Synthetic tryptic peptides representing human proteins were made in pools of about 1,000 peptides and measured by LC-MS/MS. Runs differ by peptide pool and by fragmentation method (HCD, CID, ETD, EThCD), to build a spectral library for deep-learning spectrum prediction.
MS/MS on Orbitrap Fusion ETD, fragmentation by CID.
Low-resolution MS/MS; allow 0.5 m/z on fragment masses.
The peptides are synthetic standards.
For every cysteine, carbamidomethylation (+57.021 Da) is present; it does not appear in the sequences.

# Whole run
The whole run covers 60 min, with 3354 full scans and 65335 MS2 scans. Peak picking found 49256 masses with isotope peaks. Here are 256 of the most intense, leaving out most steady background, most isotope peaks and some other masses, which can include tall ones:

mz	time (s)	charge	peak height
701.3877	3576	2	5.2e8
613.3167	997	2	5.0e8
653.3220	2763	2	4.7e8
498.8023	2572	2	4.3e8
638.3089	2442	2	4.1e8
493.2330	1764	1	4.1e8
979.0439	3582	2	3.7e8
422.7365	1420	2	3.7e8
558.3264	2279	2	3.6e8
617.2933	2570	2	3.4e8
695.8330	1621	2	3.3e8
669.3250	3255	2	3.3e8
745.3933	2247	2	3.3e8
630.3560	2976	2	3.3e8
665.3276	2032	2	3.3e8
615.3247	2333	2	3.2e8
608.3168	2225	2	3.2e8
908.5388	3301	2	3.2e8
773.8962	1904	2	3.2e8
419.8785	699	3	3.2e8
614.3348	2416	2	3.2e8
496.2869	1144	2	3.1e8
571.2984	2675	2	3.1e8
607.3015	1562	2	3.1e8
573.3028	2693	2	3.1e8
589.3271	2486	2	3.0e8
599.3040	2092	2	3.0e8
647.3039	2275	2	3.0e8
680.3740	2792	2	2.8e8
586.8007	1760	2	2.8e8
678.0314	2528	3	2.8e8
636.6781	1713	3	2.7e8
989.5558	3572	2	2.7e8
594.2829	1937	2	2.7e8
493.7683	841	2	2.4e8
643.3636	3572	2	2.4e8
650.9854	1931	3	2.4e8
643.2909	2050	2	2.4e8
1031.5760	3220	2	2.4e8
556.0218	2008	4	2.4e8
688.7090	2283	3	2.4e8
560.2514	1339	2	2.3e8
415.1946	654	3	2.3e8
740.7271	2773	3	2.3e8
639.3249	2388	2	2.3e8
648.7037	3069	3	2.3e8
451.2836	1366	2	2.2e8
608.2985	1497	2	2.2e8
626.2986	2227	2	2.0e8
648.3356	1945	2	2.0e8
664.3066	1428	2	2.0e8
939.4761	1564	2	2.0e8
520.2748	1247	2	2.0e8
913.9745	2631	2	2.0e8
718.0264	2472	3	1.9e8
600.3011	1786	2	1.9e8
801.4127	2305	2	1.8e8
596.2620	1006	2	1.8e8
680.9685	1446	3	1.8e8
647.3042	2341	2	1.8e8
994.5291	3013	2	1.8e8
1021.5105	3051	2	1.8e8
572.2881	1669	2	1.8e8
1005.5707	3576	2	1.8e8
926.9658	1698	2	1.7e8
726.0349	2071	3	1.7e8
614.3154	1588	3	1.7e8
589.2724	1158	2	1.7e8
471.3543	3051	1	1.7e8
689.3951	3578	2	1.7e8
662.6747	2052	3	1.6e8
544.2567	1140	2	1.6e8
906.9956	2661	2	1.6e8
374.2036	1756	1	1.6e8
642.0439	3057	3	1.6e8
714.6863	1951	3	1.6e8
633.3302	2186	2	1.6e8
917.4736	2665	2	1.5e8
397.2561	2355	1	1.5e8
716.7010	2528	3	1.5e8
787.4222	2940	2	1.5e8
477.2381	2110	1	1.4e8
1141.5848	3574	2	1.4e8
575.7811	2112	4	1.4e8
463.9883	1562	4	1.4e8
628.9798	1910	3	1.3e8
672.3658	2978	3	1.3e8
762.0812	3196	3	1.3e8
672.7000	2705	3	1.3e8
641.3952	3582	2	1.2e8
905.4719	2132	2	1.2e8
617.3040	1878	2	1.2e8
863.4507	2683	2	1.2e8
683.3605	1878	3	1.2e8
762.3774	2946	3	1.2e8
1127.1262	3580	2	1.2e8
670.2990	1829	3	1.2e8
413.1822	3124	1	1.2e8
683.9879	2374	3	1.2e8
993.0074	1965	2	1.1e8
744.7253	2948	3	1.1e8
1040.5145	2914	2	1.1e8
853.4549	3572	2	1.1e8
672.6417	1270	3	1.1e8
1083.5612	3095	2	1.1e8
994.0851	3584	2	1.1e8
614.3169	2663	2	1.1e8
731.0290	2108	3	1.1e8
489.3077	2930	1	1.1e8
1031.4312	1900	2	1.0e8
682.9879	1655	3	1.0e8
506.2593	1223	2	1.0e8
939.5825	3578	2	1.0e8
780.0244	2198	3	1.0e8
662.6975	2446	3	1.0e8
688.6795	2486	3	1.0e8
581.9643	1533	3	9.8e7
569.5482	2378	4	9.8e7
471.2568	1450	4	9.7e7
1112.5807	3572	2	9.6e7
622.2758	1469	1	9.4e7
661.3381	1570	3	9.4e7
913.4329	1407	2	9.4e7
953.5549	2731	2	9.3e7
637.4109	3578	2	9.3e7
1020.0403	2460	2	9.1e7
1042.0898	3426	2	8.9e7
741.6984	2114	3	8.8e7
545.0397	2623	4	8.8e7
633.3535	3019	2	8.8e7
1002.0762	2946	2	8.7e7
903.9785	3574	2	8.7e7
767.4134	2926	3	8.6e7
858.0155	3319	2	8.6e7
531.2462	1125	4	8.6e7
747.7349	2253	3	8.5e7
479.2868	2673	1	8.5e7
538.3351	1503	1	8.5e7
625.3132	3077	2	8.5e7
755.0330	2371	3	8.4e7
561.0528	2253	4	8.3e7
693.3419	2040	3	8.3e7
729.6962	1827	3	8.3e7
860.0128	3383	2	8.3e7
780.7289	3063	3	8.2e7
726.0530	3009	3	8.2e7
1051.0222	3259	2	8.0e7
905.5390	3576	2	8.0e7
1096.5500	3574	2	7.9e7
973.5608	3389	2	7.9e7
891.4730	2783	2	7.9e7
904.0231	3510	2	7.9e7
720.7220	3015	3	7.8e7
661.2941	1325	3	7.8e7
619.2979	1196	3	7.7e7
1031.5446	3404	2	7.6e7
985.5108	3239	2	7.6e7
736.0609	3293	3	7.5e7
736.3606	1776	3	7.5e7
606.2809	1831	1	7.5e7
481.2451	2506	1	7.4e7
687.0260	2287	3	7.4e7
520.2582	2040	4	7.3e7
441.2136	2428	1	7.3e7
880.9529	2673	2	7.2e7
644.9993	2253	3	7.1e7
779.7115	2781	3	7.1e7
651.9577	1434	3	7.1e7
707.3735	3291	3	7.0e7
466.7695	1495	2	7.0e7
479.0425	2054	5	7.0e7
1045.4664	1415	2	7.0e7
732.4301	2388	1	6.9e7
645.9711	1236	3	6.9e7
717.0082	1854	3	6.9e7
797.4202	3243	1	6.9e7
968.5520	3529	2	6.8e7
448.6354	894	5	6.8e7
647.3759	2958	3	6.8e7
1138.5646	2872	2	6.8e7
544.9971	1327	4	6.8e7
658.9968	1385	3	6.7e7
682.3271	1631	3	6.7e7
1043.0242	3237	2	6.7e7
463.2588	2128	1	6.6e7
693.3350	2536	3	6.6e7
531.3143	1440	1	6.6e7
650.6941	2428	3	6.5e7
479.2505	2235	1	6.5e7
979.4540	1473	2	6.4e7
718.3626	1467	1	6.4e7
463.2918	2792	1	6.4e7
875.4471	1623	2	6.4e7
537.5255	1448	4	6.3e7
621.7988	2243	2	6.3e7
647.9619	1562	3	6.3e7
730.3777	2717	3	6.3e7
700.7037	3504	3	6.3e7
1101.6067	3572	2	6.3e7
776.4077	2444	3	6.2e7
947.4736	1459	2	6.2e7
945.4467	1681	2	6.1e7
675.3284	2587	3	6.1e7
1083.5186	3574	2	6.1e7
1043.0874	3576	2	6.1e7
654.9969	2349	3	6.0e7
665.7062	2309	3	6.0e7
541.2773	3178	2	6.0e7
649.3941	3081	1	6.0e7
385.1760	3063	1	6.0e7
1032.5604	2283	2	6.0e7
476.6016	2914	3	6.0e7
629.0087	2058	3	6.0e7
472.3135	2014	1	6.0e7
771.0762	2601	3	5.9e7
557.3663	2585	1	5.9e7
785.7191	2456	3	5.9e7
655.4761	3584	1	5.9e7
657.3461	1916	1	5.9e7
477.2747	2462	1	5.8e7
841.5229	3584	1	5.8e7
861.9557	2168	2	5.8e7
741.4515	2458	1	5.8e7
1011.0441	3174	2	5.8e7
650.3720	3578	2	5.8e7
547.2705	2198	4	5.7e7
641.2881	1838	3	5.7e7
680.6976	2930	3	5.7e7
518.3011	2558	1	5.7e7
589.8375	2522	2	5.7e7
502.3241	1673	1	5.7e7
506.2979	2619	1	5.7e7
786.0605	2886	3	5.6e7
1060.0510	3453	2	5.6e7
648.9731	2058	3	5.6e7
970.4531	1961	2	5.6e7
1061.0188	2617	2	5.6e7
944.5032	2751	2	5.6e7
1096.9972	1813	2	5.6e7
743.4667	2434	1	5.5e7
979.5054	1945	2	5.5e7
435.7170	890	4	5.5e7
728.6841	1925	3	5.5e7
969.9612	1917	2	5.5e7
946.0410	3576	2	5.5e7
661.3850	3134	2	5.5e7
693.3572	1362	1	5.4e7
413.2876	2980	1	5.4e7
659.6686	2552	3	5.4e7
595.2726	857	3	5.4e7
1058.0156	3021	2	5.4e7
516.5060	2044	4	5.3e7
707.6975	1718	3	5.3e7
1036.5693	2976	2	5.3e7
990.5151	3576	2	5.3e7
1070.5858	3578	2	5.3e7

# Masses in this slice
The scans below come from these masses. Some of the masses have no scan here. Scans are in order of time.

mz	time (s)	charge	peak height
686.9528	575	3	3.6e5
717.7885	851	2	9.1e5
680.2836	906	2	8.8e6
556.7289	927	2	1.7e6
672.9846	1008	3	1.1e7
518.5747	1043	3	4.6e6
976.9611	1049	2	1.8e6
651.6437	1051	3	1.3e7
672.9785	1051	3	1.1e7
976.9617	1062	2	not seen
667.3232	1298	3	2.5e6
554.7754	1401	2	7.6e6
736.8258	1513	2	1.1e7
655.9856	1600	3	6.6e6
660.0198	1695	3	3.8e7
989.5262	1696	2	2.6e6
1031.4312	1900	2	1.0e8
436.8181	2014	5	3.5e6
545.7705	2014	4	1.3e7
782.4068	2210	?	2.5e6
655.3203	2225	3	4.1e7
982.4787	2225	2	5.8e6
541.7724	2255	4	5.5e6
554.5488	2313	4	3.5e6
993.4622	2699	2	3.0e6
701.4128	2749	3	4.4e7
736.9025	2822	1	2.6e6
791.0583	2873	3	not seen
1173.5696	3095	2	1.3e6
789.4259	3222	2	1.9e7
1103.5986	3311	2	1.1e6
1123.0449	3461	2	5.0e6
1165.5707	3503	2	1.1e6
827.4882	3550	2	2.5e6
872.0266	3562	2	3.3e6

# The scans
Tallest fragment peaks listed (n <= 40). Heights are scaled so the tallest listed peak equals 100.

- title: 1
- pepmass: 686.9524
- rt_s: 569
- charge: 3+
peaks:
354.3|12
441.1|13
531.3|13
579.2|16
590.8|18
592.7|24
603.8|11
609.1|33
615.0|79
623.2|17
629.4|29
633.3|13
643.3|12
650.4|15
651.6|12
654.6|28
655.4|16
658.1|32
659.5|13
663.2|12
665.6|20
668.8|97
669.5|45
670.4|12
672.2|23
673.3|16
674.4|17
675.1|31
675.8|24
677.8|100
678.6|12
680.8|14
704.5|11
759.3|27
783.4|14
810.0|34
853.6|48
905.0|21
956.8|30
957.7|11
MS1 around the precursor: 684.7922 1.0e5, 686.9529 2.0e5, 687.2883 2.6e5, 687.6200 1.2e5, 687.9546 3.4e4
Rank 1: SEHSSCLQDQQSDHSGEK - fairly high, 90%
Marked peaks:
| m/z | ion |
|---|---|
| 354.3 | b3 |
| 441.1 | b4 |
| 615.0 | y16(3+) |
| 658.1 | y17(3+) |
| 672.2 | y6 |
| 759.3 | y7 |
| 810.0 | y14(2+) |
| 853.6 | y15(2+) |
| 956.8 | b17(2+) |

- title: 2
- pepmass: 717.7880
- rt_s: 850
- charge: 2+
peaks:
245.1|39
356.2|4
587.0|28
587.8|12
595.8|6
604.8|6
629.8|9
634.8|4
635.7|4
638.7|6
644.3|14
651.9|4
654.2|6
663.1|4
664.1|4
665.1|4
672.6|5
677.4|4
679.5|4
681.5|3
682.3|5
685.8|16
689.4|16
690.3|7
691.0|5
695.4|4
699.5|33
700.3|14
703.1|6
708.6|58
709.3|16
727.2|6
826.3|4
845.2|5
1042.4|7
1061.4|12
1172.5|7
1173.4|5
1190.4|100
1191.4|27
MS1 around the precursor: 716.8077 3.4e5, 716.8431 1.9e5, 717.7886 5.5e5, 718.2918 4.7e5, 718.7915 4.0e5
Rank 1: ASSM(ox)SEVHTDEPE - high, 99%
Marked peaks:
| m/z | ion |
|---|---|
| 245.1 | y2 |
| 356.2 | y3-H2O |
| 629.8 | y11-H2O(2+) |
| 638.7 | y11(2+) |
| 644.3 | b12(2+) |
| 682.3 | y12(2+) |
| 708.6 | precursor-H2O(2+) |
| 727.2 | y6 |
| 826.3 | y7 |
| 845.2 | b8 |
| 1042.4 | y9 |
| 1061.4 | b10 |
| 1172.5 | b11-H2O |
| 1190.4 | b11 |
| 1191.4 | b11 isotope |

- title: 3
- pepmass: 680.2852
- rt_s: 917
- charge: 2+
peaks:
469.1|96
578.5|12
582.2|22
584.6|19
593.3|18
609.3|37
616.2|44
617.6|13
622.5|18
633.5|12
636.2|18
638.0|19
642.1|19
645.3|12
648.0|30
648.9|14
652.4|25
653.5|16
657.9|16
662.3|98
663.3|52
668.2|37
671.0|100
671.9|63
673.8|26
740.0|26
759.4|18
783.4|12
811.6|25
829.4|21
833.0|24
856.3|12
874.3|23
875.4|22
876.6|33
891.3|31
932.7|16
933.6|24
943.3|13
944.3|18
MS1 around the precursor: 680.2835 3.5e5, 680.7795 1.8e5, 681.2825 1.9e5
Rank 1: SSNQNSCLPSHE - fairly high, 90%
Marked peaks:
| m/z | ion |
|---|---|
| 469.1 | y4 |
| 582.2 | y5 |
| 593.3 | y10(2+) |
| 671.0 | precursor-H2O(2+) |
| 829.4 | y7 |
| 874.3 | b8-NH3 |
| 891.3 | b8 |
| 943.3 | y8 |

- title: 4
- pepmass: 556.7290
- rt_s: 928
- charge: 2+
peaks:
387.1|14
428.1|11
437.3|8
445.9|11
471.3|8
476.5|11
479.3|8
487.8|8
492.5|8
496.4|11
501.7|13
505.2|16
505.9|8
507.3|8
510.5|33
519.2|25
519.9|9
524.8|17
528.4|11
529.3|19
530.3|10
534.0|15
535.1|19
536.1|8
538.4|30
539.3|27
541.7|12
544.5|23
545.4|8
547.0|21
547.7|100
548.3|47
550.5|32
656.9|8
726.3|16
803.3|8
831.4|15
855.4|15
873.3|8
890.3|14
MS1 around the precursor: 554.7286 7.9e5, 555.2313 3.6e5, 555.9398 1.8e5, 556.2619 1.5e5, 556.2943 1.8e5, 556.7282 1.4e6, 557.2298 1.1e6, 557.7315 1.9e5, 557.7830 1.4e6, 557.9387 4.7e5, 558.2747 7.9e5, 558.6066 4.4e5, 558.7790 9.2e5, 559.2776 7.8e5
Rank 1: CPECKQSFG - high, 99%
Marked peaks:
| m/z | ion |
|---|---|
| 387.1 | b3 |
| 428.1 | y7(2+) |
| 519.2 | a4 or b8(2+) |
| 547.7 | precursor-H2O(2+) |
| 726.3 | y6 |
| 803.3 | b6 |
| 855.4 | y7 |
| 873.3 | b7-NH3 |
| 890.3 | b7 |

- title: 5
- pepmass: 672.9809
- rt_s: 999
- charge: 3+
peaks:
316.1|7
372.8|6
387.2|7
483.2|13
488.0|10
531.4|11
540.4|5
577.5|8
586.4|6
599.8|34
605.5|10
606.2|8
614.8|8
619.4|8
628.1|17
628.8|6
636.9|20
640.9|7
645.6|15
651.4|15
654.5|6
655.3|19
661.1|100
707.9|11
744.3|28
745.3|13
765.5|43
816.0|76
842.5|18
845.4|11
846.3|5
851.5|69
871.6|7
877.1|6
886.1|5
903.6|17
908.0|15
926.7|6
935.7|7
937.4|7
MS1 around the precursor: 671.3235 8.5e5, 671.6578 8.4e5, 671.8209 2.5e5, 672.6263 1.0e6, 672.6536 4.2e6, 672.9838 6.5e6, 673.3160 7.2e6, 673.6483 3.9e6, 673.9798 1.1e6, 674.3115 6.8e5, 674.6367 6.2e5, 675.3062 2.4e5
Rank 1: LGNSHINSNSM(ox)TPN(deam)GTEVK - low, 55% / LGNSHIN(deam)SNSM(ox)TPNGTEVK - very low, 10% / LGNSHINSN(deam)SM(ox)TPNGTEVK - very low, 5% / LGN(deam)SHINSNSM(ox)TPNGTEVK - very low, 5% / something else - very low, 25%
The doubt is over which residue is modified.
Marked peaks (best match):
| m/z | ion |
|---|---|
| 586.4 | b11(2+) |
| 628.1 | b12-H2O(2+) |
| 636.9 | b12(2+) |
| 937.4 | b9 |

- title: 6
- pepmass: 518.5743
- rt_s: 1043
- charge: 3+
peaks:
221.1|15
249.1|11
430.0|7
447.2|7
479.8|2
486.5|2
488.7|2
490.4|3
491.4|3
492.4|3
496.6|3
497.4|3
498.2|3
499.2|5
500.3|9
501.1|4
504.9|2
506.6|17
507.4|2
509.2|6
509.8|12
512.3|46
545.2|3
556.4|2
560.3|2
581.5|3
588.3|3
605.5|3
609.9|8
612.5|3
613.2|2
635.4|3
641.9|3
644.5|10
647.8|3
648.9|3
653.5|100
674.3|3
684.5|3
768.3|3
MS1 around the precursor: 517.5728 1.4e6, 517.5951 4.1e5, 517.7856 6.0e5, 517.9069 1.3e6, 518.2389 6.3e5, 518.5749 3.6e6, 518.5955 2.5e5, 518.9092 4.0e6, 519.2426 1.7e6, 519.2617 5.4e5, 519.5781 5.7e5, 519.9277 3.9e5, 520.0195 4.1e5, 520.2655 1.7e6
Rank 1: TFSGGQNSTNLPHGH - high, 99%
Marked peaks:
| m/z | ion |
|---|---|
| 221.1 | a2 |
| 249.1 | b2 |
| 447.2 | y4 |
| 581.5 | y11(2+) |
| 609.9 | y12(2+) |
| 644.5 | y13-H2O(2+) |
| 653.5 | y13(2+) |

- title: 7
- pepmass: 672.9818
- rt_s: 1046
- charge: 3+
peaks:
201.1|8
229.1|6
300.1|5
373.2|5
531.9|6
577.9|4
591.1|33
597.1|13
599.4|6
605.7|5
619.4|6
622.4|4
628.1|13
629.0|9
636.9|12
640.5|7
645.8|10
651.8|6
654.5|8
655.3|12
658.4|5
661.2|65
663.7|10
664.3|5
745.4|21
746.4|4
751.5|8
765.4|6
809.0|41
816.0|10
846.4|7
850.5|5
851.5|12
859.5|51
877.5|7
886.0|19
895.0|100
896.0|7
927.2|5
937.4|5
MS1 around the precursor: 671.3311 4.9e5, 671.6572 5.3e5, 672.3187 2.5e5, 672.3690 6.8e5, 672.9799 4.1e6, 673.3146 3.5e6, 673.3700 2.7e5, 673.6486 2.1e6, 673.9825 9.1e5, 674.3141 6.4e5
Rank 1: LGNSHINSNSM(ox)TPN(deam)GTEVK - medium, 75% / something else - very low, 25%
Marked peaks:
| m/z | ion |
|---|---|
| 229.1 | y2-NH3 |
| 373.2 | y7(2+) |
| 531.9 | y10-H2O(2+) |
| 622.4 | b6 |
| 628.1 | b12-H2O(2+) |
| 636.9 | b12(2+) |
| 745.4 | y7 |
| 746.4 | y7 isotope |
| 846.4 | y8 |
| 877.5 | b17-H2O(2+) |
| 937.4 | b9 |

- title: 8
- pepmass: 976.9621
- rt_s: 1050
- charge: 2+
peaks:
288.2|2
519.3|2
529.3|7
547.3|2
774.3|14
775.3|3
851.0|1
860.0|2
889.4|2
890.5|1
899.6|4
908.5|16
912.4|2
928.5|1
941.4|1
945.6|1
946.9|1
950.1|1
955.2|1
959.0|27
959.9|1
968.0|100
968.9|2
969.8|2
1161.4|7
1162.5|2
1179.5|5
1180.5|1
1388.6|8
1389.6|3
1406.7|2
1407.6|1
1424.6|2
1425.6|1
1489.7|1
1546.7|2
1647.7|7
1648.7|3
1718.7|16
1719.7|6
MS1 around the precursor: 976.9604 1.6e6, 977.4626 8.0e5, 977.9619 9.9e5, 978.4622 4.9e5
Rank 1: HPATGTPTTTVDSSAPPCR - high, 99%
Marked peaks:
| m/z | ion |
|---|---|
| 288.2 | b3-H2O |
| 529.3 | y4 |
| 547.3 | b6-H2O |
| 774.3 | y7 |
| 775.3 | y7 isotope |
| 889.4 | y8 |
| 890.5 | y8 isotope |
| 899.6 | y18-H2O(2+) |
| 908.5 | y18(2+) |
| 968.0 | precursor-H2O(2+) |
| 1161.4 | b12-H2O |
| 1179.5 | b12 |
| 1180.5 | b12 isotope |
| 1388.6 | y13 |
| 1389.6 | y13 isotope |
| 1406.7 | b15-H2O |
| 1647.7 | y16 |
| 1648.7 | y16 isotope |
| 1718.7 | y17 |
| 1719.7 | y17 isotope |

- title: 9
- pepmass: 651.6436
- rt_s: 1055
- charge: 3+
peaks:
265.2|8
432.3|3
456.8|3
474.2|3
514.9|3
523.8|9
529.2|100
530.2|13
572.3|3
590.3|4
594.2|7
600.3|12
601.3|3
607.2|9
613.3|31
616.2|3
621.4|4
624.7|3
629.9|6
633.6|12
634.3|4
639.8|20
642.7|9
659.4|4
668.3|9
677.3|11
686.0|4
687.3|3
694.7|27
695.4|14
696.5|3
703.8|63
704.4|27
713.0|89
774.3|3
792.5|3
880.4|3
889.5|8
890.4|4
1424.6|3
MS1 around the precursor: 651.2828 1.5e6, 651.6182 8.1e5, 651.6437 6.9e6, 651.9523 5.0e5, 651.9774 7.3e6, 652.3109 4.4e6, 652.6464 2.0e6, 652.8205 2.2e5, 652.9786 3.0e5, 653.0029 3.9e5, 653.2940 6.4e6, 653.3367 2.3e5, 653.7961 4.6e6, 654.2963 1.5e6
The same neutral mass as scan 8, at another charge and at about the same time. Recurring here: scan 8's y4, y7 and y8.
Rank 1: HPATGTPTTTVDSSAPPCR - fairly high, 90%
Marked peaks:
| m/z | ion |
|---|---|
| 265.2 | y4(2+) |
| 432.3 | y3 |
| 474.2 | b10-H2O(2+) |
| 523.8 | b11-H2O(2+) |
| 529.2 | y4 |
| 530.2 | y4 isotope |
| 590.3 | b12(2+) |
| 600.3 | y5 |
| 601.3 | y5 isotope |
| 633.6 | b13(2+) |
| 668.3 | b14-H2O(2+) |
| 677.3 | b14(2+) |
| 686.0 | y13-H2O(2+) |
| 687.3 | y6 |
| 694.7 | y13(2+) |
| 703.8 | b15-H2O(2+) |
| 713.0 | b15(2+) |
| 774.3 | y7 |
| 889.5 | y8 |
| 890.4 | y8 isotope |
| 1424.6 | b15 |

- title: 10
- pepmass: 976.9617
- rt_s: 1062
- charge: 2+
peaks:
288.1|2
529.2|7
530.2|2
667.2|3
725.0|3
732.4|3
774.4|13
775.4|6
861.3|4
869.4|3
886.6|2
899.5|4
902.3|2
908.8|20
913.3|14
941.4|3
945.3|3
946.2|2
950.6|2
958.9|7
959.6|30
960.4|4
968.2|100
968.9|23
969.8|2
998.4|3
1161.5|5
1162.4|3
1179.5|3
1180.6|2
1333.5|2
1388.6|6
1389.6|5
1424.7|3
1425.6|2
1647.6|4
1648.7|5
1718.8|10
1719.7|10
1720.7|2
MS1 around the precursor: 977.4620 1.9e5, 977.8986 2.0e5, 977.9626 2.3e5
The same neutral mass as scan 9, in a different charge state and at about the same time. The peaks in common include scan 9's b15, y4 and y7.
Rank 1: HPATGTPTTTVDSSAPPCR - fairly high, 90%
Marked peaks:
| m/z | ion |
|---|---|
| 288.1 | b3-H2O |
| 529.2 | y4 |
| 530.2 | y4 isotope |
| 774.4 | y7 |
| 775.4 | y7 isotope |
| 899.5 | y18-H2O(2+) |
| 908.8 | y18(2+) |
| 968.2 | precursor-H2O(2+) |
| 968.9 | precursor-NH3(2+) |
| 1161.5 | b12-H2O |
| 1162.4 | b12-H2O isotope |
| 1179.5 | b12 |
| 1180.6 | b12 isotope |
| 1388.6 | y13 |
| 1389.6 | y13 isotope |
| 1424.7 | b15 |
| 1425.6 | b15 isotope |
| 1647.6 | y16 |
| 1648.7 | y16 isotope |
| 1718.8 | y17 |
| 1719.7 | y17 isotope |

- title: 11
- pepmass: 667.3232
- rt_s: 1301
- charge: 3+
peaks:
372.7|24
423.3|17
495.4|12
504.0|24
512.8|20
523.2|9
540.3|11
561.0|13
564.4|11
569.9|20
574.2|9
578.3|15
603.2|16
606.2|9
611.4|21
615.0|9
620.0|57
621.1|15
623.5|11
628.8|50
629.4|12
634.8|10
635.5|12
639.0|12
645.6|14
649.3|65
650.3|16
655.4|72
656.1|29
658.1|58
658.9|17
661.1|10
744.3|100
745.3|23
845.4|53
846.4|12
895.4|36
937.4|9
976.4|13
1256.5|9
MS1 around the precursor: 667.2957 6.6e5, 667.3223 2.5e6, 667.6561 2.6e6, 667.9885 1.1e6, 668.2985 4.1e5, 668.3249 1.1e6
Rank 1: LGNSHINSNSMTPNGTEVK - low, 60% / something else - low, 40%
Marked peaks:
| m/z | ion |
|---|---|
| 372.7 | y7(2+) |
| 423.3 | y8(2+) |
| 512.8 | b10(2+) |
| 523.2 | y10-H2O(2+) |
| 578.3 | b11(2+) |
| 628.8 | b12(2+) |
| 744.3 | y7 |
| 745.3 | y7 isotope |
| 845.4 | y8 |
| 846.4 | y8 isotope |
| 937.4 | b9 |
| 976.4 | y9 |
| 1256.5 | b12 |

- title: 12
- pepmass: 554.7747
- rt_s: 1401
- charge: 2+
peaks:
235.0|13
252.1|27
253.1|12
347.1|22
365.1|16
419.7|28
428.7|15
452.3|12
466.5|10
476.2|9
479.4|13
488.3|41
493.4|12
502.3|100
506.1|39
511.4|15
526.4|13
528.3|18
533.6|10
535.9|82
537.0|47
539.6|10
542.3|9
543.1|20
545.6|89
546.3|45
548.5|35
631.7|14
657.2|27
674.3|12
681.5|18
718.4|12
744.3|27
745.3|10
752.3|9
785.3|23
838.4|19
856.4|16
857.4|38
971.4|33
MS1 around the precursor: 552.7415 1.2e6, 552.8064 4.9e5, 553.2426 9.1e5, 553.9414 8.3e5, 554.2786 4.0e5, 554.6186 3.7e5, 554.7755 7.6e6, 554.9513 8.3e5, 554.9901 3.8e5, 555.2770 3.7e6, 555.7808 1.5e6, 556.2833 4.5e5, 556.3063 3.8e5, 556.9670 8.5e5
Rank 1: HNIYEKAFS - high, 99%
Marked peaks:
| m/z | ion |
|---|---|
| 235.0 | b2-NH3 or y2-H2O |
| 252.1 | b2 |
| 253.1 | y2 |
| 347.1 | b3-H2O |
| 365.1 | b3 |
| 452.3 | y4 |
| 502.3 | b8(2+) |
| 528.3 | b4 |
| 545.6 | precursor-H2O(2+) |
| 657.2 | b5 |
| 744.3 | y6 |
| 745.3 | y6 isotope |
| 785.3 | b6 |
| 838.4 | b7-H2O |
| 856.4 | b7 |
| 857.4 | y7 |
| 971.4 | y8 |

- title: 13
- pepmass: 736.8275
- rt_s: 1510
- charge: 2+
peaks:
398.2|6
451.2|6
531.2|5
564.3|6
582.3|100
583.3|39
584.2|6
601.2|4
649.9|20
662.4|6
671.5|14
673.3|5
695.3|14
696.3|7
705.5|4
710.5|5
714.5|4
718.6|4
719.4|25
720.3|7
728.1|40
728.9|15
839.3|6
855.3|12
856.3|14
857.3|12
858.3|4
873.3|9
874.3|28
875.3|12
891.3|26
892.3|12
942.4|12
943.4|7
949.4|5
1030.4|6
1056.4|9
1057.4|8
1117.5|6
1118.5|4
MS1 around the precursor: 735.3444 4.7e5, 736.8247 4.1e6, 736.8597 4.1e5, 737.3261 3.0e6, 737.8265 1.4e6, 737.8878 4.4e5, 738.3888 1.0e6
Compared with scan 3, this peptide measures about 113.08 Da heavier. Shared peaks include scan 3's b8. Shifted by that mass, divided by the ion's charge: scan 3's y4 to 582.3 (y5 here), y5 to 695.3 (y6 here), y7 to 942.4 (y8 here), y8 to 1056.4 (y9 here), y10(2+) to 649.9 (y11(2+) here).
Rank 1: SSNQNSCLPSHEL - high, 99%
Marked peaks:
| m/z | ion |
|---|---|
| 398.2 | y3 |
| 531.2 | b5 |
| 564.3 | y5-H2O |
| 582.3 | y5 |
| 583.3 | y5 isotope |
| 601.2 | b6-NH3 |
| 649.9 | y11(2+) |
| 671.5 | b12(2+) |
| 695.3 | y6 |
| 696.3 | y6 isotope |
| 728.1 | precursor-H2O(2+) |
| 855.3 | y7 |
| 873.3 | b8-H2O |
| 874.3 | b8-NH3 |
| 875.3 | b8-NH3 isotope |
| 891.3 | b8 |
| 892.3 | b8 isotope |
| 942.4 | y8 |
| 943.4 | y8 isotope |
| 1056.4 | y9 |

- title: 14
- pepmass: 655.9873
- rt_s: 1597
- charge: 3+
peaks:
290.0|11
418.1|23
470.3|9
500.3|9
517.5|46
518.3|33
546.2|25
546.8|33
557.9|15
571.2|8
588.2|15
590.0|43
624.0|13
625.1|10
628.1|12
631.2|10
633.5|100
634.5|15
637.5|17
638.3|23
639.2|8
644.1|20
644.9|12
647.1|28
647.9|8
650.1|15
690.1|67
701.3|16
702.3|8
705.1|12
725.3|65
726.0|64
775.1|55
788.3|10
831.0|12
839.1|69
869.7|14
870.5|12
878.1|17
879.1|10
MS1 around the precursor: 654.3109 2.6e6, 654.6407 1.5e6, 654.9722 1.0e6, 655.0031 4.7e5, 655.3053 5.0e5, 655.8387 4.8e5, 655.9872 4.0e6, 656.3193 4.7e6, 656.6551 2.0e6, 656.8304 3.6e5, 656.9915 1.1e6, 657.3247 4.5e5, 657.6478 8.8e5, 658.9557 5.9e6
Rank 1: CEQVALSSGPPEGALHASR - fairly high, 90%
Marked peaks:
| m/z | ion |
|---|---|
| 290.0 | b2 |
| 418.1 | b3 |
| 470.3 | y4 |
| 546.2 | y11(2+) |
| 571.2 | b5-NH3 |
| 588.2 | b5 |
| 590.0 | y12(2+) |
| 633.5 | y13(2+) |
| 650.1 | precursor-H2O(3+) |
| 690.1 | y14(2+) |
| 701.3 | b6 |
| 702.3 | b6 isotope |
| 725.3 | y15(2+) |
| 775.1 | y16(2+) |
| 788.3 | b7 |
| 839.1 | y17(2+) |

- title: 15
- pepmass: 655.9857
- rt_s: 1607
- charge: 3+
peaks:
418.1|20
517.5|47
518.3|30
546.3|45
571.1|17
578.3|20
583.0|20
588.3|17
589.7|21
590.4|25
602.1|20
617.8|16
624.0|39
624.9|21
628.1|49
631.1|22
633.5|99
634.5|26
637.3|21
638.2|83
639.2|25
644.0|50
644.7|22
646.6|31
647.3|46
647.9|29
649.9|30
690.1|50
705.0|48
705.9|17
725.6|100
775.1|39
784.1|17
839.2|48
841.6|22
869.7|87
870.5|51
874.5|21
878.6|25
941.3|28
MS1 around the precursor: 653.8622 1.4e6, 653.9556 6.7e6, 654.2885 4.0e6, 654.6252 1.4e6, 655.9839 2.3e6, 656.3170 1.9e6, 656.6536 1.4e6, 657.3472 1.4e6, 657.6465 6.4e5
Same precursor as scan 14 and at about the same time. Recurring here: that scan's b5, y11(2+), y12(2+), y13(2+), y14(2+), y15(2+), y16(2+) and y17(2+).
Rank 1: CEQVALSSGPPEGALHASR - fairly high, 90%
Marked peaks:
| m/z | ion |
|---|---|
| 418.1 | b3 |
| 546.3 | y11(2+) |
| 588.3 | b5 |
| 589.7 | y12(2+) |
| 633.5 | y13(2+) |
| 637.3 | y6-NH3 |
| 647.9 | b13-H2O(2+) |
| 690.1 | y14(2+) |
| 725.6 | y15(2+) |
| 775.1 | y16(2+) |
| 839.2 | y17(2+) |

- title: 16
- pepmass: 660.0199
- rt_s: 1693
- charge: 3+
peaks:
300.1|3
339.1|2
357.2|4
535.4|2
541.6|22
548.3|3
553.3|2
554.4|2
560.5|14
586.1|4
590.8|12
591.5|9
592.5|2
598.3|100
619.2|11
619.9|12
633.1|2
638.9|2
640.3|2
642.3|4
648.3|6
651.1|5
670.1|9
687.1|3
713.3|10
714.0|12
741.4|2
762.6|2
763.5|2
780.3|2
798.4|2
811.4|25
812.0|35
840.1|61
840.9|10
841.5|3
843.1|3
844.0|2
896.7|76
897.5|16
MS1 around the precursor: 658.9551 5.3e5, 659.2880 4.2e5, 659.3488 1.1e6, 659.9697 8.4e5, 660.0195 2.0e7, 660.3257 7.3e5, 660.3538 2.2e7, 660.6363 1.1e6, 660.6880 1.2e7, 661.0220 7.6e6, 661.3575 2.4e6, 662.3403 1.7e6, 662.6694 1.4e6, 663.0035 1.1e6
Rank 1: SVLGPVSTGPPPVNKPEM(ox)R - high, 98%
Marked peaks:
| m/z | ion |
|---|---|
| 300.1 | b3 |
| 357.2 | b4 |
| 541.6 | y15(3+) |
| 548.3 | y4 |
| 553.3 | b6 |
| 560.5 | y16(3+) |
| 590.8 | y10(2+) |
| 598.3 | y17(3+) |
| 619.2 | y11(2+) |
| 640.3 | b7 |
| 670.1 | y12(2+) |
| 713.3 | y13(2+) or a8 |
| 741.4 | b8 |
| 798.4 | b9 |
| 811.4 | y15(2+) |
| 840.1 | y16(2+) |
| 896.7 | y17(2+) |

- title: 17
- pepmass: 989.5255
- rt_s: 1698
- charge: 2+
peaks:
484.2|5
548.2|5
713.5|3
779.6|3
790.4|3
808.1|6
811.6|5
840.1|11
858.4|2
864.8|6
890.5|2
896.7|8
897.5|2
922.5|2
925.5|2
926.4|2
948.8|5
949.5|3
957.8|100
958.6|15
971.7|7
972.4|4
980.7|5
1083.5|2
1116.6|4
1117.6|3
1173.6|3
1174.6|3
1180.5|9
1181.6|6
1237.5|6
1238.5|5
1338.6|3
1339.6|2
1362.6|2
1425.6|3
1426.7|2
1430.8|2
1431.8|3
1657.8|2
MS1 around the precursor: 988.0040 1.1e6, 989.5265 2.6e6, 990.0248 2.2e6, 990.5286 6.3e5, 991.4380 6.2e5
Same neutral mass as scan 16, at another charge and at about the same time. Recurring here: that scan's y4, y15(2+), y16(2+) and y17(2+).
Rank 1: SVLGPVSTGPPPVNKPEM(ox)R - high, 99%
Marked peaks:
| m/z | ion |
|---|---|
| 548.2 | y4 |
| 790.4 | y6 |
| 811.6 | y15(2+) |
| 840.1 | y16(2+) |
| 896.7 | y17(2+) |
| 980.7 | precursor-H2O(2+) |
| 1083.5 | y9 |
| 1180.5 | y10 |
| 1181.6 | y10 isotope |
| 1237.5 | y11 |
| 1238.5 | y11 isotope |
| 1338.6 | y12 |
| 1339.6 | y12 isotope |
| 1425.6 | y13 |
| 1426.7 | y13 isotope |
| 1430.8 | b15 |
| 1431.8 | b15 isotope |

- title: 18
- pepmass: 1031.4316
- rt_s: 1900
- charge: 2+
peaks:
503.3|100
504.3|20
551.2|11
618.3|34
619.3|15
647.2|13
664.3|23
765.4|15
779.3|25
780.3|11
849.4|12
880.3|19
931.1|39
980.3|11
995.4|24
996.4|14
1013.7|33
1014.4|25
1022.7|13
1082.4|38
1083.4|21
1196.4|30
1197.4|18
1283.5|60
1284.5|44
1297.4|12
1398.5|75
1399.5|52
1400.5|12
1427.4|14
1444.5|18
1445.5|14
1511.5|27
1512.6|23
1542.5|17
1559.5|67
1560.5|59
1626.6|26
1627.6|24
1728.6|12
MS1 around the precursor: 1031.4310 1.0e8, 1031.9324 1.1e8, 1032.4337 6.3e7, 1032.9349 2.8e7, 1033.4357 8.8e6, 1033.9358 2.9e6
Rank 1: SNYADLDSNSDDFDPASTK - high, 99%
Marked peaks:
| m/z | ion |
|---|---|
| 503.3 | y5 |
| 504.3 | y5 isotope |
| 551.2 | b5 |
| 618.3 | y6 |
| 619.3 | y6 isotope |
| 647.2 | b6-NH3 |
| 664.3 | b6 |
| 765.4 | y7 |
| 779.3 | b7 |
| 780.3 | b7 isotope |
| 849.4 | y16(2+) |
| 880.3 | y8 |
| 931.1 | y17(2+) |
| 980.3 | b9 |
| 995.4 | y9 |
| 996.4 | y9 isotope |
| 1022.7 | precursor-H2O(2+) |
| 1082.4 | y10 |
| 1083.4 | y10 isotope |
| 1196.4 | y11 |
| 1197.4 | y11 isotope |
| 1283.5 | y12 |
| 1284.5 | y12 isotope |
| 1297.4 | b12 |
| 1398.5 | y13 |
| 1399.5 | y13 isotope |
| 1427.4 | b13-NH3 |
| 1444.5 | b13 |
| 1445.5 | b13 isotope |
| 1511.5 | y14 |
| 1512.6 | y14 isotope |
| 1542.5 | b14-NH3 |
| 1559.5 | b14 |
| 1560.5 | b14 isotope |
| 1626.6 | y15 |
| 1627.6 | y15 isotope |

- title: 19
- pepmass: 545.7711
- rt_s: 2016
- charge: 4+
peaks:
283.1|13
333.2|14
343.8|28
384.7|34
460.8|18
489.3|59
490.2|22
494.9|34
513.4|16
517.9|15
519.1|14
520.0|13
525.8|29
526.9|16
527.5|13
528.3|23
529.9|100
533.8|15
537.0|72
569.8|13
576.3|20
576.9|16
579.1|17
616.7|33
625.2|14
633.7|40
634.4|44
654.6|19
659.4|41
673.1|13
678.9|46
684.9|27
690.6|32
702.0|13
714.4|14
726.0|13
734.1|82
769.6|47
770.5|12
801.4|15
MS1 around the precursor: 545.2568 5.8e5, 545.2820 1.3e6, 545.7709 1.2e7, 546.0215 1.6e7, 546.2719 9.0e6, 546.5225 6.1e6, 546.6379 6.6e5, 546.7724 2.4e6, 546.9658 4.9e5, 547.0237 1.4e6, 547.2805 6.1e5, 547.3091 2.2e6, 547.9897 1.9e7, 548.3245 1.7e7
Rank 1: GFKYFASLDNHM(ox)GIHIGEK - high, 98%
Marked peaks:
| m/z | ion |
|---|---|
| 333.2 | y3 or b3 |
| 384.7 | y10(3+) |
| 460.8 | y12(3+) |
| 513.4 | y14(3+) |
| 576.3 | y10(2+) |
| 579.1 | b15(3+) |
| 616.7 | y16(3+) or b16(3+) |
| 633.7 | y11(2+) |
| 659.4 | y17(3+) |
| 678.9 | b18(3+) |
| 690.6 | y12(2+) |
| 714.4 | b6 or b12(2+) |
| 734.1 | y13(2+) |
| 769.6 | y14(2+) |
| 801.4 | b7 |

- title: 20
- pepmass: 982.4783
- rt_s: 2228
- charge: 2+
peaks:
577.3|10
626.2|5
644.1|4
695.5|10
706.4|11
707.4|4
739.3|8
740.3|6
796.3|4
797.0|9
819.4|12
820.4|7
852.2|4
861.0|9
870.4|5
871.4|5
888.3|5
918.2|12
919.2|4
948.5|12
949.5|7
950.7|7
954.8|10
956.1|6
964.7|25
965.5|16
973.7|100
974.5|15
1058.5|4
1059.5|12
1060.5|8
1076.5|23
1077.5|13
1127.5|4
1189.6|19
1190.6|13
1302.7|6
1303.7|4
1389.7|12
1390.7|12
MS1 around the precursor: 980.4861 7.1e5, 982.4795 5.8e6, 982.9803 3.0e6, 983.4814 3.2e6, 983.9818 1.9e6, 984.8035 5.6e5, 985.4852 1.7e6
Rank 1: ENESDSLIQELETSNKK - high, 99%
Marked peaks:
| m/z | ion |
|---|---|
| 577.3 | y5 |
| 644.1 | b6-H2O |
| 695.5 | y12(2+) |
| 706.4 | y6 |
| 707.4 | y6 isotope |
| 796.3 | y14(2+) |
| 819.4 | y7 |
| 820.4 | y7 isotope |
| 861.0 | y15(2+) |
| 870.4 | b8-H2O |
| 871.4 | b8-NH3 |
| 888.3 | b8 |
| 918.2 | y16(2+) |
| 948.5 | y8 |
| 949.5 | y8 isotope |
| 973.7 | precursor-H2O(2+) |
| 1058.5 | y9-H2O |
| 1059.5 | y9-NH3 |
| 1060.5 | y9-NH3 isotope |
| 1076.5 | y9 |
| 1077.5 | y9 isotope |
| 1127.5 | b10-H2O |
| 1189.6 | y10 |
| 1190.6 | y10 isotope |
| 1302.7 | y11 |
| 1303.7 | y11 isotope |
| 1389.7 | y12 |
| 1390.7 | y12 isotope |

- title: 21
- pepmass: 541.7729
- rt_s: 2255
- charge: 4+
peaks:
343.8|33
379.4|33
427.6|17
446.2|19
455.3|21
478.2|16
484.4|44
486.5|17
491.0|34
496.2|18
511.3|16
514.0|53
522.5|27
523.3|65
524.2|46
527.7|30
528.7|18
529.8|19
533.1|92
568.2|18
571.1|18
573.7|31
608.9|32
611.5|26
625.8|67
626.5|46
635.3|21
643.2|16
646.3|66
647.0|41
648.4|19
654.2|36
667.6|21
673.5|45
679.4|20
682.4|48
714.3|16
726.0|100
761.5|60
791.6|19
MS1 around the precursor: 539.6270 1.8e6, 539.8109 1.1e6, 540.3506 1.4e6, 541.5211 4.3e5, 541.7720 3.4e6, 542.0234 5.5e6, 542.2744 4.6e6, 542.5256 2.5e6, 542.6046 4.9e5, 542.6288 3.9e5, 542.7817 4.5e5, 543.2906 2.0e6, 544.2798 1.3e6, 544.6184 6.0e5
Relative to scan 19, the neutral mass is about 15.99 Da lighter. Shifted by that mass, divided by the ion's charge: that scan's y10(2+) to 568.2, y10(3+) to 379.4, y11(2+) to 625.8, y12(2+) to 682.4, y13(2+) to 726.0.
Rank 1: GFKYFASLDNHMGIHIGEK - high, 99%
Marked peaks:
| m/z | ion |
|---|---|
| 379.4 | y10(3+) |
| 446.2 | y4 |
| 496.2 | b4 |
| 511.3 | y9(2+) |
| 568.2 | y10(2+) |
| 611.5 | y16(3+) or b16(3+) |
| 625.8 | y11(2+) |
| 643.2 | b5 |
| 654.2 | y17(3+) |
| 673.5 | b18(3+) or y12-H2O(2+) |
| 679.4 | y6-NH3 |
| 682.4 | y12(2+) |
| 714.3 | b6 |
| 726.0 | y13(2+) |
| 761.5 | y14(2+) |
| 791.6 | b14(2+) |

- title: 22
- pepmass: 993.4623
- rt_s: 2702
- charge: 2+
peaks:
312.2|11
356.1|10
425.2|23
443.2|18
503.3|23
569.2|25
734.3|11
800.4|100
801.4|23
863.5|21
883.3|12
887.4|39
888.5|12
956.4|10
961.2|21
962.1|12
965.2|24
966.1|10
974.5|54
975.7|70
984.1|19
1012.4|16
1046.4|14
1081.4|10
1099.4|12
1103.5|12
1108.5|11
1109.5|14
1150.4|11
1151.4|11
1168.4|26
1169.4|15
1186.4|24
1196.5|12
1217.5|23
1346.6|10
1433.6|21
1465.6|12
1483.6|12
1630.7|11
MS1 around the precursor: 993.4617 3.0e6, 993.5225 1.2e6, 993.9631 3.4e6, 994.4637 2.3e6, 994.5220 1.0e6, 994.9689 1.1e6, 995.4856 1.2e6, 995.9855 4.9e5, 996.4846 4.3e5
Rank 1: IFYESENESSPSIFSIH - high, 99%
Marked peaks:
| m/z | ion |
|---|---|
| 356.1 | y3 |
| 503.3 | y4 |
| 800.4 | y7 |
| 801.4 | y7 isotope |
| 863.5 | y15(2+) |
| 883.3 | b7 |
| 887.4 | y8 |
| 888.5 | y8 isotope |
| 956.4 | y9-H2O |
| 974.5 | y9 |
| 1012.4 | b8 |
| 1081.4 | b9-H2O |
| 1099.4 | b9 |
| 1103.5 | y10 |
| 1168.4 | b10-H2O |
| 1186.4 | b10 |
| 1217.5 | y11 |
| 1346.6 | y12 |
| 1433.6 | y13 |
| 1465.6 | b13-H2O |
| 1483.6 | b13 |
| 1630.7 | b14 |

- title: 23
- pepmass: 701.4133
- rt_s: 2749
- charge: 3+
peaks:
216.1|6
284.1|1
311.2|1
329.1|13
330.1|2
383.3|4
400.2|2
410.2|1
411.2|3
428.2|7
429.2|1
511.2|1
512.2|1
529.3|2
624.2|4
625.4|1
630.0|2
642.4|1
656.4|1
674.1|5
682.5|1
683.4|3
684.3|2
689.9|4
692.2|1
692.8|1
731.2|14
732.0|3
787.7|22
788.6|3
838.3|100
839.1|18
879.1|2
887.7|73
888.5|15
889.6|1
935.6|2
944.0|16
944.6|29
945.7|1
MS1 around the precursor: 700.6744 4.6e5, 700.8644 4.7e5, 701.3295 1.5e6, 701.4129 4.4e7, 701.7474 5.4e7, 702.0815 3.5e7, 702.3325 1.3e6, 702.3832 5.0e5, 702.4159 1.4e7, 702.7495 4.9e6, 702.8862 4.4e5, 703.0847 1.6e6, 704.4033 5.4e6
Rank 1: TNLVTINPSIITLKYGNLK - fairly high, 90%
Marked peaks:
| m/z | ion |
|---|---|
| 216.1 | b2 |
| 329.1 | b3 |
| 411.2 | b4-NH3 |
| 428.2 | b4 |
| 429.2 | b4 isotope |
| 630.0 | y17(3+) |
| 674.1 | y12(2+) |
| 731.2 | y13(2+) |
| 787.7 | y14(2+) |
| 838.3 | y15(2+) |
| 887.7 | y16(2+) |
| 944.0 | y17(2+) |

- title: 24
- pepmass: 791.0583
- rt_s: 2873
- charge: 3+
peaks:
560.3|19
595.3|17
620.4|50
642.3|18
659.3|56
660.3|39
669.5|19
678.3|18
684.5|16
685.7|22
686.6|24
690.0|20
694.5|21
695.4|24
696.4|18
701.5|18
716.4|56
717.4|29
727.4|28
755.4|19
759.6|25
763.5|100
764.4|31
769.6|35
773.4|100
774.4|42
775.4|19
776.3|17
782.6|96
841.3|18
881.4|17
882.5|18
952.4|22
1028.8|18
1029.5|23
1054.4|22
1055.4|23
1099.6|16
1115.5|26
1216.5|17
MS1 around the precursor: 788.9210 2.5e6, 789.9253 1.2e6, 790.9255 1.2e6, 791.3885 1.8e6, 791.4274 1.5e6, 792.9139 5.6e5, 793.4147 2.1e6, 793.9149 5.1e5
Rank 1: no peptide assigned

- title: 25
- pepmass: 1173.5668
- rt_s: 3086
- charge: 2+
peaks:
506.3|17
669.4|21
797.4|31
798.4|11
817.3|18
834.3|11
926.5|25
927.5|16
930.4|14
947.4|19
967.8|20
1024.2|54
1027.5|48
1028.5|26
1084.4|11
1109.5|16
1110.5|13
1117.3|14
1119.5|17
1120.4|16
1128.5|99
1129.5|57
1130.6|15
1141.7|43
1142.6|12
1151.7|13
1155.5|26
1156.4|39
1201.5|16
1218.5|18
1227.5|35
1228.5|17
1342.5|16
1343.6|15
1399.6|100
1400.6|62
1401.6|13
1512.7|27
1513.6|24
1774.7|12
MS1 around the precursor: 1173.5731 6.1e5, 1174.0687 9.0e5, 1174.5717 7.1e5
Rank 1: LWLCNM(ox)IGDVTTEQYFALR - high, 99%
Marked peaks:
| m/z | ion |
|---|---|
| 506.3 | y4 |
| 669.4 | y5 |
| 797.4 | y6 |
| 798.4 | y6 isotope |
| 817.3 | b6-NH3 |
| 834.3 | b6 |
| 926.5 | y7 |
| 927.5 | y7 isotope |
| 930.4 | b7-NH3 |
| 947.4 | b7 |
| 967.8 | y16(2+) |
| 1024.2 | y17(2+) |
| 1027.5 | y8 |
| 1028.5 | y8 isotope |
| 1117.3 | y18(2+) |
| 1119.5 | b9 |
| 1128.5 | y9 |
| 1129.5 | y9 isotope |
| 1201.5 | b10-NH3 |
| 1218.5 | b10 |
| 1227.5 | y10 |
| 1228.5 | y10 isotope |
| 1342.5 | y11 |
| 1343.6 | y11 isotope |
| 1399.6 | y12 |
| 1400.6 | y12 isotope |
| 1512.7 | y13 |
| 1513.6 | y13 isotope |

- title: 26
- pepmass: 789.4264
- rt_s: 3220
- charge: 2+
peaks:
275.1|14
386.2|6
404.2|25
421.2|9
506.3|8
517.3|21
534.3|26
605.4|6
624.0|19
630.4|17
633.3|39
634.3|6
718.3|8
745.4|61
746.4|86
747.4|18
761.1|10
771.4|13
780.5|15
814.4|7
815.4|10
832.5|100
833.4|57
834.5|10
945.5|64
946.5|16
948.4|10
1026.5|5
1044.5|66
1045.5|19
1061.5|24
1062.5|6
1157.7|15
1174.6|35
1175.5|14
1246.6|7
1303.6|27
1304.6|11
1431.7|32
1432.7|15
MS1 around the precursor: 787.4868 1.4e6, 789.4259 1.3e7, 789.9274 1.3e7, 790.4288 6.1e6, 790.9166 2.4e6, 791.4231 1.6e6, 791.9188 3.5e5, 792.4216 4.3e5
Rank 1: EYIQVLSDLLEGAK - high, 98%
Marked peaks:
| m/z | ion |
|---|---|
| 275.1 | y3 |
| 386.2 | y4-H2O |
| 404.2 | y4 |
| 506.3 | a4 |
| 517.3 | y5 |
| 534.3 | b4 |
| 605.4 | a5 |
| 630.4 | y6 |
| 633.3 | b5 |
| 634.3 | b5 isotope |
| 718.3 | a6 |
| 745.4 | y7 |
| 746.4 | b6 |
| 747.4 | b6 isotope |
| 780.5 | precursor-H2O(2+) |
| 814.4 | y8-H2O |
| 815.4 | b7-H2O or y8-NH3 |
| 832.5 | y8 |
| 945.5 | y9 |
| 946.5 | y9 isotope |
| 948.4 | b8 |
| 1026.5 | y10-H2O |
| 1044.5 | y10 |
| 1045.5 | y10 isotope |
| 1061.5 | b9 |
| 1062.5 | b9 isotope |
| 1157.7 | b10-NH3 |
| 1174.6 | b10 |
| 1175.5 | b10 isotope |
| 1303.6 | b11 |
| 1304.6 | b11 isotope |
| 1431.7 | b13 |
| 1432.7 | b13 isotope |

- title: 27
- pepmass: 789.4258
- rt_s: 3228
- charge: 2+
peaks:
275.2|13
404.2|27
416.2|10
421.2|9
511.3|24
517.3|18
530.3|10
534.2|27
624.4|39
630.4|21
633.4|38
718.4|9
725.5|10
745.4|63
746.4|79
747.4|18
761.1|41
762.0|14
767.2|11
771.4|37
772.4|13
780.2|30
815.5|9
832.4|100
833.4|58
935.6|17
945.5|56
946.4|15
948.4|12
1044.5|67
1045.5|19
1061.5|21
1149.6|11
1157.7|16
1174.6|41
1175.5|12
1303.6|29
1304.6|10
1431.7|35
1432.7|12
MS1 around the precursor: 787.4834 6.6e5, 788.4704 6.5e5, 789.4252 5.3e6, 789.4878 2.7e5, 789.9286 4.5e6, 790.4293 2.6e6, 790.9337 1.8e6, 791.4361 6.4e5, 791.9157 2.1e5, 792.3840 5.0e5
Same precursor as scan 26 and at about the same time. Recurring here: that scan's y3, y4, y5, y6, y7, y8, y9 and y10.
Rank 1: EYIQVLSDLLEGAK - high, 98%
Marked peaks:
| m/z | ion |
|---|---|
| 275.2 | y3 |
| 404.2 | y4 |
| 517.3 | y5 |
| 534.2 | b4 |
| 630.4 | y6 |
| 633.4 | b5 |
| 718.4 | a6 |
| 745.4 | y7 |
| 746.4 | b6 |
| 747.4 | b6 isotope |
| 780.2 | precursor-H2O(2+) |
| 815.5 | b7-H2O or y8-NH3 |
| 832.4 | y8 |
| 945.5 | y9 |
| 946.4 | y9 isotope |
| 948.4 | b8 |
| 1044.5 | y10 |
| 1045.5 | y10 isotope |
| 1061.5 | b9 |
| 1157.7 | b10-NH3 |
| 1174.6 | b10 |
| 1175.5 | b10 isotope |
| 1303.6 | b11 |
| 1304.6 | b11 isotope |
| 1431.7 | b13 |
| 1432.7 | b13 isotope |

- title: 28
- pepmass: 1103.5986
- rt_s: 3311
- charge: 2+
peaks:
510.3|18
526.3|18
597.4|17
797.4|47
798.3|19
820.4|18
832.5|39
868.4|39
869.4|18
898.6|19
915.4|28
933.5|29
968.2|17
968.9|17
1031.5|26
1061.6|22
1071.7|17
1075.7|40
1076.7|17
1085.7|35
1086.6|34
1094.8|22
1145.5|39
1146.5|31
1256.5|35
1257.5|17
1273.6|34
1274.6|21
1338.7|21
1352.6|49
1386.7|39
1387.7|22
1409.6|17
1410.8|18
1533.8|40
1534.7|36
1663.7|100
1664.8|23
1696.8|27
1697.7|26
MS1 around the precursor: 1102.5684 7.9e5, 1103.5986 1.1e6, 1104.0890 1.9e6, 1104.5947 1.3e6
Rank 1: SPLIVYFLQNYASLQQHGK - fairly high, 90%
Marked peaks:
| m/z | ion |
|---|---|
| 510.3 | b5 |
| 597.4 | y5 |
| 797.4 | y7 |
| 798.3 | y7 isotope |
| 820.4 | b7 |
| 868.4 | y8 |
| 869.4 | y8 isotope |
| 898.6 | y15(2+) |
| 915.4 | b8-H2O |
| 933.5 | b8 |
| 1031.5 | y9 |
| 1061.6 | b9 |
| 1094.8 | precursor-H2O(2+) |
| 1145.5 | y10 |
| 1146.5 | y10 isotope |
| 1273.6 | y11 |
| 1274.6 | y11 isotope |
| 1338.7 | b11 |
| 1386.7 | y12 |
| 1387.7 | y12 isotope |
| 1409.6 | b12 |
| 1410.8 | b12 isotope |
| 1533.8 | y13 |
| 1534.7 | y13 isotope |
| 1696.8 | y14 |
| 1697.7 | y14 isotope |

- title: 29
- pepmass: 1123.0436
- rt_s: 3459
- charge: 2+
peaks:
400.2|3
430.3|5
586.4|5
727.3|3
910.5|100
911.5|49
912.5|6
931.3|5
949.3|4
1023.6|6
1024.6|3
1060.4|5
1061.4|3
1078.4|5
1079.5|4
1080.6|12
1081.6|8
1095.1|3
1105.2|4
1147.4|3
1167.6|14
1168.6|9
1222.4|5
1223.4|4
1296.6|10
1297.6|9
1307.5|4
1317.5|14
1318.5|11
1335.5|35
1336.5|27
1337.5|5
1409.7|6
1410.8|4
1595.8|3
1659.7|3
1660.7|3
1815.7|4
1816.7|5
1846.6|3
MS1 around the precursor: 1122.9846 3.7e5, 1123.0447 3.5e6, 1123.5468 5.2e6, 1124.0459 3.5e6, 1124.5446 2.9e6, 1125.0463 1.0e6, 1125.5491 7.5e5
Rank 1: ECLSCWLESGIPNLGVWPK - high, 99%
Marked peaks:
| m/z | ion |
|---|---|
| 430.3 | y3 |
| 586.4 | y5 |
| 910.5 | y8 |
| 911.5 | y8 isotope |
| 931.3 | b7-H2O |
| 949.3 | b7 |
| 1023.6 | y9 |
| 1024.6 | y9 isotope |
| 1060.4 | b8-H2O |
| 1078.4 | b8 |
| 1079.5 | b8 isotope |
| 1080.6 | y10 |
| 1081.6 | y10 isotope |
| 1147.4 | b9-H2O |
| 1167.6 | y11 |
| 1168.6 | y11 isotope |
| 1222.4 | b10 |
| 1223.4 | b10 isotope |
| 1296.6 | y12 |
| 1297.6 | y12 isotope |
| 1307.5 | a11 |
| 1317.5 | b11-H2O |
| 1318.5 | b11-H2O isotope |
| 1335.5 | b11 |
| 1336.5 | b11 isotope |
| 1409.7 | y13 |
| 1410.8 | y13 isotope |
| 1595.8 | y14 |
| 1659.7 | b14 |
| 1660.7 | b14 isotope |
| 1815.7 | b16 |
| 1816.7 | b16 isotope |

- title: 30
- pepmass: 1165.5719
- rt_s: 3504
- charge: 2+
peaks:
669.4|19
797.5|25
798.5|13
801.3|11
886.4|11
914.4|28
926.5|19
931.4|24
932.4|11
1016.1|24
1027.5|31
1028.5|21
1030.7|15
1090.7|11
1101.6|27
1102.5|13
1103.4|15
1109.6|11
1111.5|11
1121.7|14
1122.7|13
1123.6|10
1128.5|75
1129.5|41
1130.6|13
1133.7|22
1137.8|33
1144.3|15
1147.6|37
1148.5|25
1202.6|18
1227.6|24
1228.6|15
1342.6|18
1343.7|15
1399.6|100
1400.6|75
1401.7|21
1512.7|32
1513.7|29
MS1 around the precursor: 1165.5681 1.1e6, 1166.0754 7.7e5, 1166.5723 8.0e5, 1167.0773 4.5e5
Compared with scan 25, the neutral mass is about 15.99 Da lighter. Recurring here: scan 25's y6, y7, y8, y9, y10, y11, y12 and y13. Shifted by that mass, divided by the ion's charge: that scan's b7 to 931.4, b9 to 1103.4, b10 to 1202.6, y17(2+) to 1016.1.
Rank 1: LWLCNMIGDVTTEQYFALR - high, 99%
Marked peaks:
| m/z | ion |
|---|---|
| 669.4 | y5 |
| 797.5 | y6 |
| 798.5 | y6 isotope |
| 801.3 | b6-NH3 |
| 914.4 | b7-NH3 |
| 926.5 | y7 |
| 931.4 | b7 |
| 932.4 | b7 isotope |
| 1016.1 | y17(2+) |
| 1027.5 | y8 |
| 1028.5 | y8 isotope |
| 1103.4 | b9 |
| 1111.5 | y9-NH3 |
| 1128.5 | y9 |
| 1129.5 | y9 isotope |
| 1202.6 | b10 |
| 1227.6 | y10 |
| 1228.6 | y10 isotope |
| 1342.6 | y11 |
| 1343.7 | y11 isotope |
| 1399.6 | y12 |
| 1400.6 | y12 isotope |
| 1512.7 | y13 |
| 1513.7 | y13 isotope |

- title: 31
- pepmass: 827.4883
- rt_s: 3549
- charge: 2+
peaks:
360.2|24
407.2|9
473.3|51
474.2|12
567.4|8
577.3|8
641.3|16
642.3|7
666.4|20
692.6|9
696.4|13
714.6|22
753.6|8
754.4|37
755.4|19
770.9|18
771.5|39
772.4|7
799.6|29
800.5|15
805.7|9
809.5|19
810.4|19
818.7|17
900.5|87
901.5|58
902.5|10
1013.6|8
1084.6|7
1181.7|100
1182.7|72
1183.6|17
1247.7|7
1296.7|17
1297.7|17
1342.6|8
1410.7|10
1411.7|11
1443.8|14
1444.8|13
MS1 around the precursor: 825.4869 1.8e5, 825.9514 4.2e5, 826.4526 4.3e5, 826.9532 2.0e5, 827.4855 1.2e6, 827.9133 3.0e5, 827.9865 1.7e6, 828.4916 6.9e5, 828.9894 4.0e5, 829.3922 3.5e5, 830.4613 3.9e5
Rank 1: IPFDPAIPLLGIYPK - high, 99%
Marked peaks:
| m/z | ion |
|---|---|
| 407.2 | y3 |
| 473.3 | b4 |
| 474.2 | b4 isotope |
| 577.3 | y5 |
| 641.3 | b6 |
| 642.3 | b6 isotope |
| 754.4 | b7 |
| 755.4 | b7 isotope |
| 770.9 | y14(2+) |
| 818.7 | precursor-H2O(2+) |
| 900.5 | y8 |
| 901.5 | y8 isotope |
| 1013.6 | y9 |
| 1084.6 | y10 |
| 1181.7 | y11 |
| 1182.7 | y11 isotope |
| 1247.7 | b12 |
| 1296.7 | y12 |
| 1297.7 | y12 isotope |
| 1410.7 | b13 |
| 1443.8 | y13 |
| 1444.8 | y13 isotope |

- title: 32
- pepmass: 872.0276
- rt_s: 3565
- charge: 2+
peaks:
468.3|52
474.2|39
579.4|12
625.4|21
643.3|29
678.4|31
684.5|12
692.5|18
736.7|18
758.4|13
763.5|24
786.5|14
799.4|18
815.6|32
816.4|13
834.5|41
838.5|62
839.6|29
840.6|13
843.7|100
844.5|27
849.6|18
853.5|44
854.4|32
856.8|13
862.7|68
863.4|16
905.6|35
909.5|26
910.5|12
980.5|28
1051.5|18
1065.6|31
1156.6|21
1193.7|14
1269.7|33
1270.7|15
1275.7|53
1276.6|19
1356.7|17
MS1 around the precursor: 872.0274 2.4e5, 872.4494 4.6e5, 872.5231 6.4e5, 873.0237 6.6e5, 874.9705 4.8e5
Rank 1: PLLAALLAAACPLPPVR - fairly high, 90%
Marked peaks:
| m/z | ion |
|---|---|
| 468.3 | y4 |
| 579.4 | b6 |
| 678.4 | y6 |
| 692.5 | b7 |
| 763.5 | b8 |
| 834.5 | b9 |
| 838.5 | y7 |
| 839.6 | y7 isotope |
| 862.7 | precursor-H2O(2+) |
| 905.6 | b10 |
| 909.5 | y8 |
| 910.5 | y8 isotope |
| 980.5 | y9 |
| 1051.5 | y10 |
| 1065.6 | b11 |
| 1275.7 | b13 |
| 1276.6 | b13 isotope |

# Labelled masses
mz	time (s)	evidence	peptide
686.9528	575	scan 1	SEHSSCLQDQQSDHSGEK
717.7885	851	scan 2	ASSM(ox)SEVHTDEPE
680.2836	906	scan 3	SSNQNSCLPSHE
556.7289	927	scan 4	CPECKQSFG
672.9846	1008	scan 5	LGNSHINSNSM(ox)TPN(deam)GTEVK (uncertain)
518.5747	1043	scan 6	TFSGGQNSTNLPHGH
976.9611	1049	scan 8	HPATGTPTTTVDSSAPPCR
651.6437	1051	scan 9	HPATGTPTTTVDSSAPPCR
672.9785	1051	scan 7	LGNSHINSNSM(ox)TPN(deam)GTEVK (uncertain)
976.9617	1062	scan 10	HPATGTPTTTVDSSAPPCR
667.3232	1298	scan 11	LGNSHINSNSMTPNGTEVK (uncertain)
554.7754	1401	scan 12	HNIYEKAFS
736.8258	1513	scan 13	SSNQNSCLPSHEL
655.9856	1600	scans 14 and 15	CEQVALSSGPPEGALHASR
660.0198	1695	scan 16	SVLGPVSTGPPPVNKPEM(ox)R
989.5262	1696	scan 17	SVLGPVSTGPPPVNKPEM(ox)R
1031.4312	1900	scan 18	SNYADLDSNSDDFDPASTK
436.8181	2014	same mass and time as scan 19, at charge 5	GFKYFASLDNHM(ox)GIHIGEK
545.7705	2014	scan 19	GFKYFASLDNHM(ox)GIHIGEK
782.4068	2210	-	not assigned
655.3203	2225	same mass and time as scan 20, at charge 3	ENESDSLIQELETSNKK
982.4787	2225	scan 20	ENESDSLIQELETSNKK
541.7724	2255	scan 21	GFKYFASLDNHMGIHIGEK
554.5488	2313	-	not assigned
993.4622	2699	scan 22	IFYESENESSPSIFSIH
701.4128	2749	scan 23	TNLVTINPSIITLKYGNLK
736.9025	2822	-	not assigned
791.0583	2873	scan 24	not assigned
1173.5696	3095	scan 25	LWLCNM(ox)IGDVTTEQYFALR
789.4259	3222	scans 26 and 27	EYIQVLSDLLEGAK
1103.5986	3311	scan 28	SPLIVYFLQNYASLQQHGK
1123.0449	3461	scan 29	ECLSCWLESGIPNLGVWPK
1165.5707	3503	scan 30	LWLCNMIGDVTTEQYFALR
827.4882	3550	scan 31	IPFDPAIPLLGIYPK
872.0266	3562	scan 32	PLLAALLAAACPLPPVR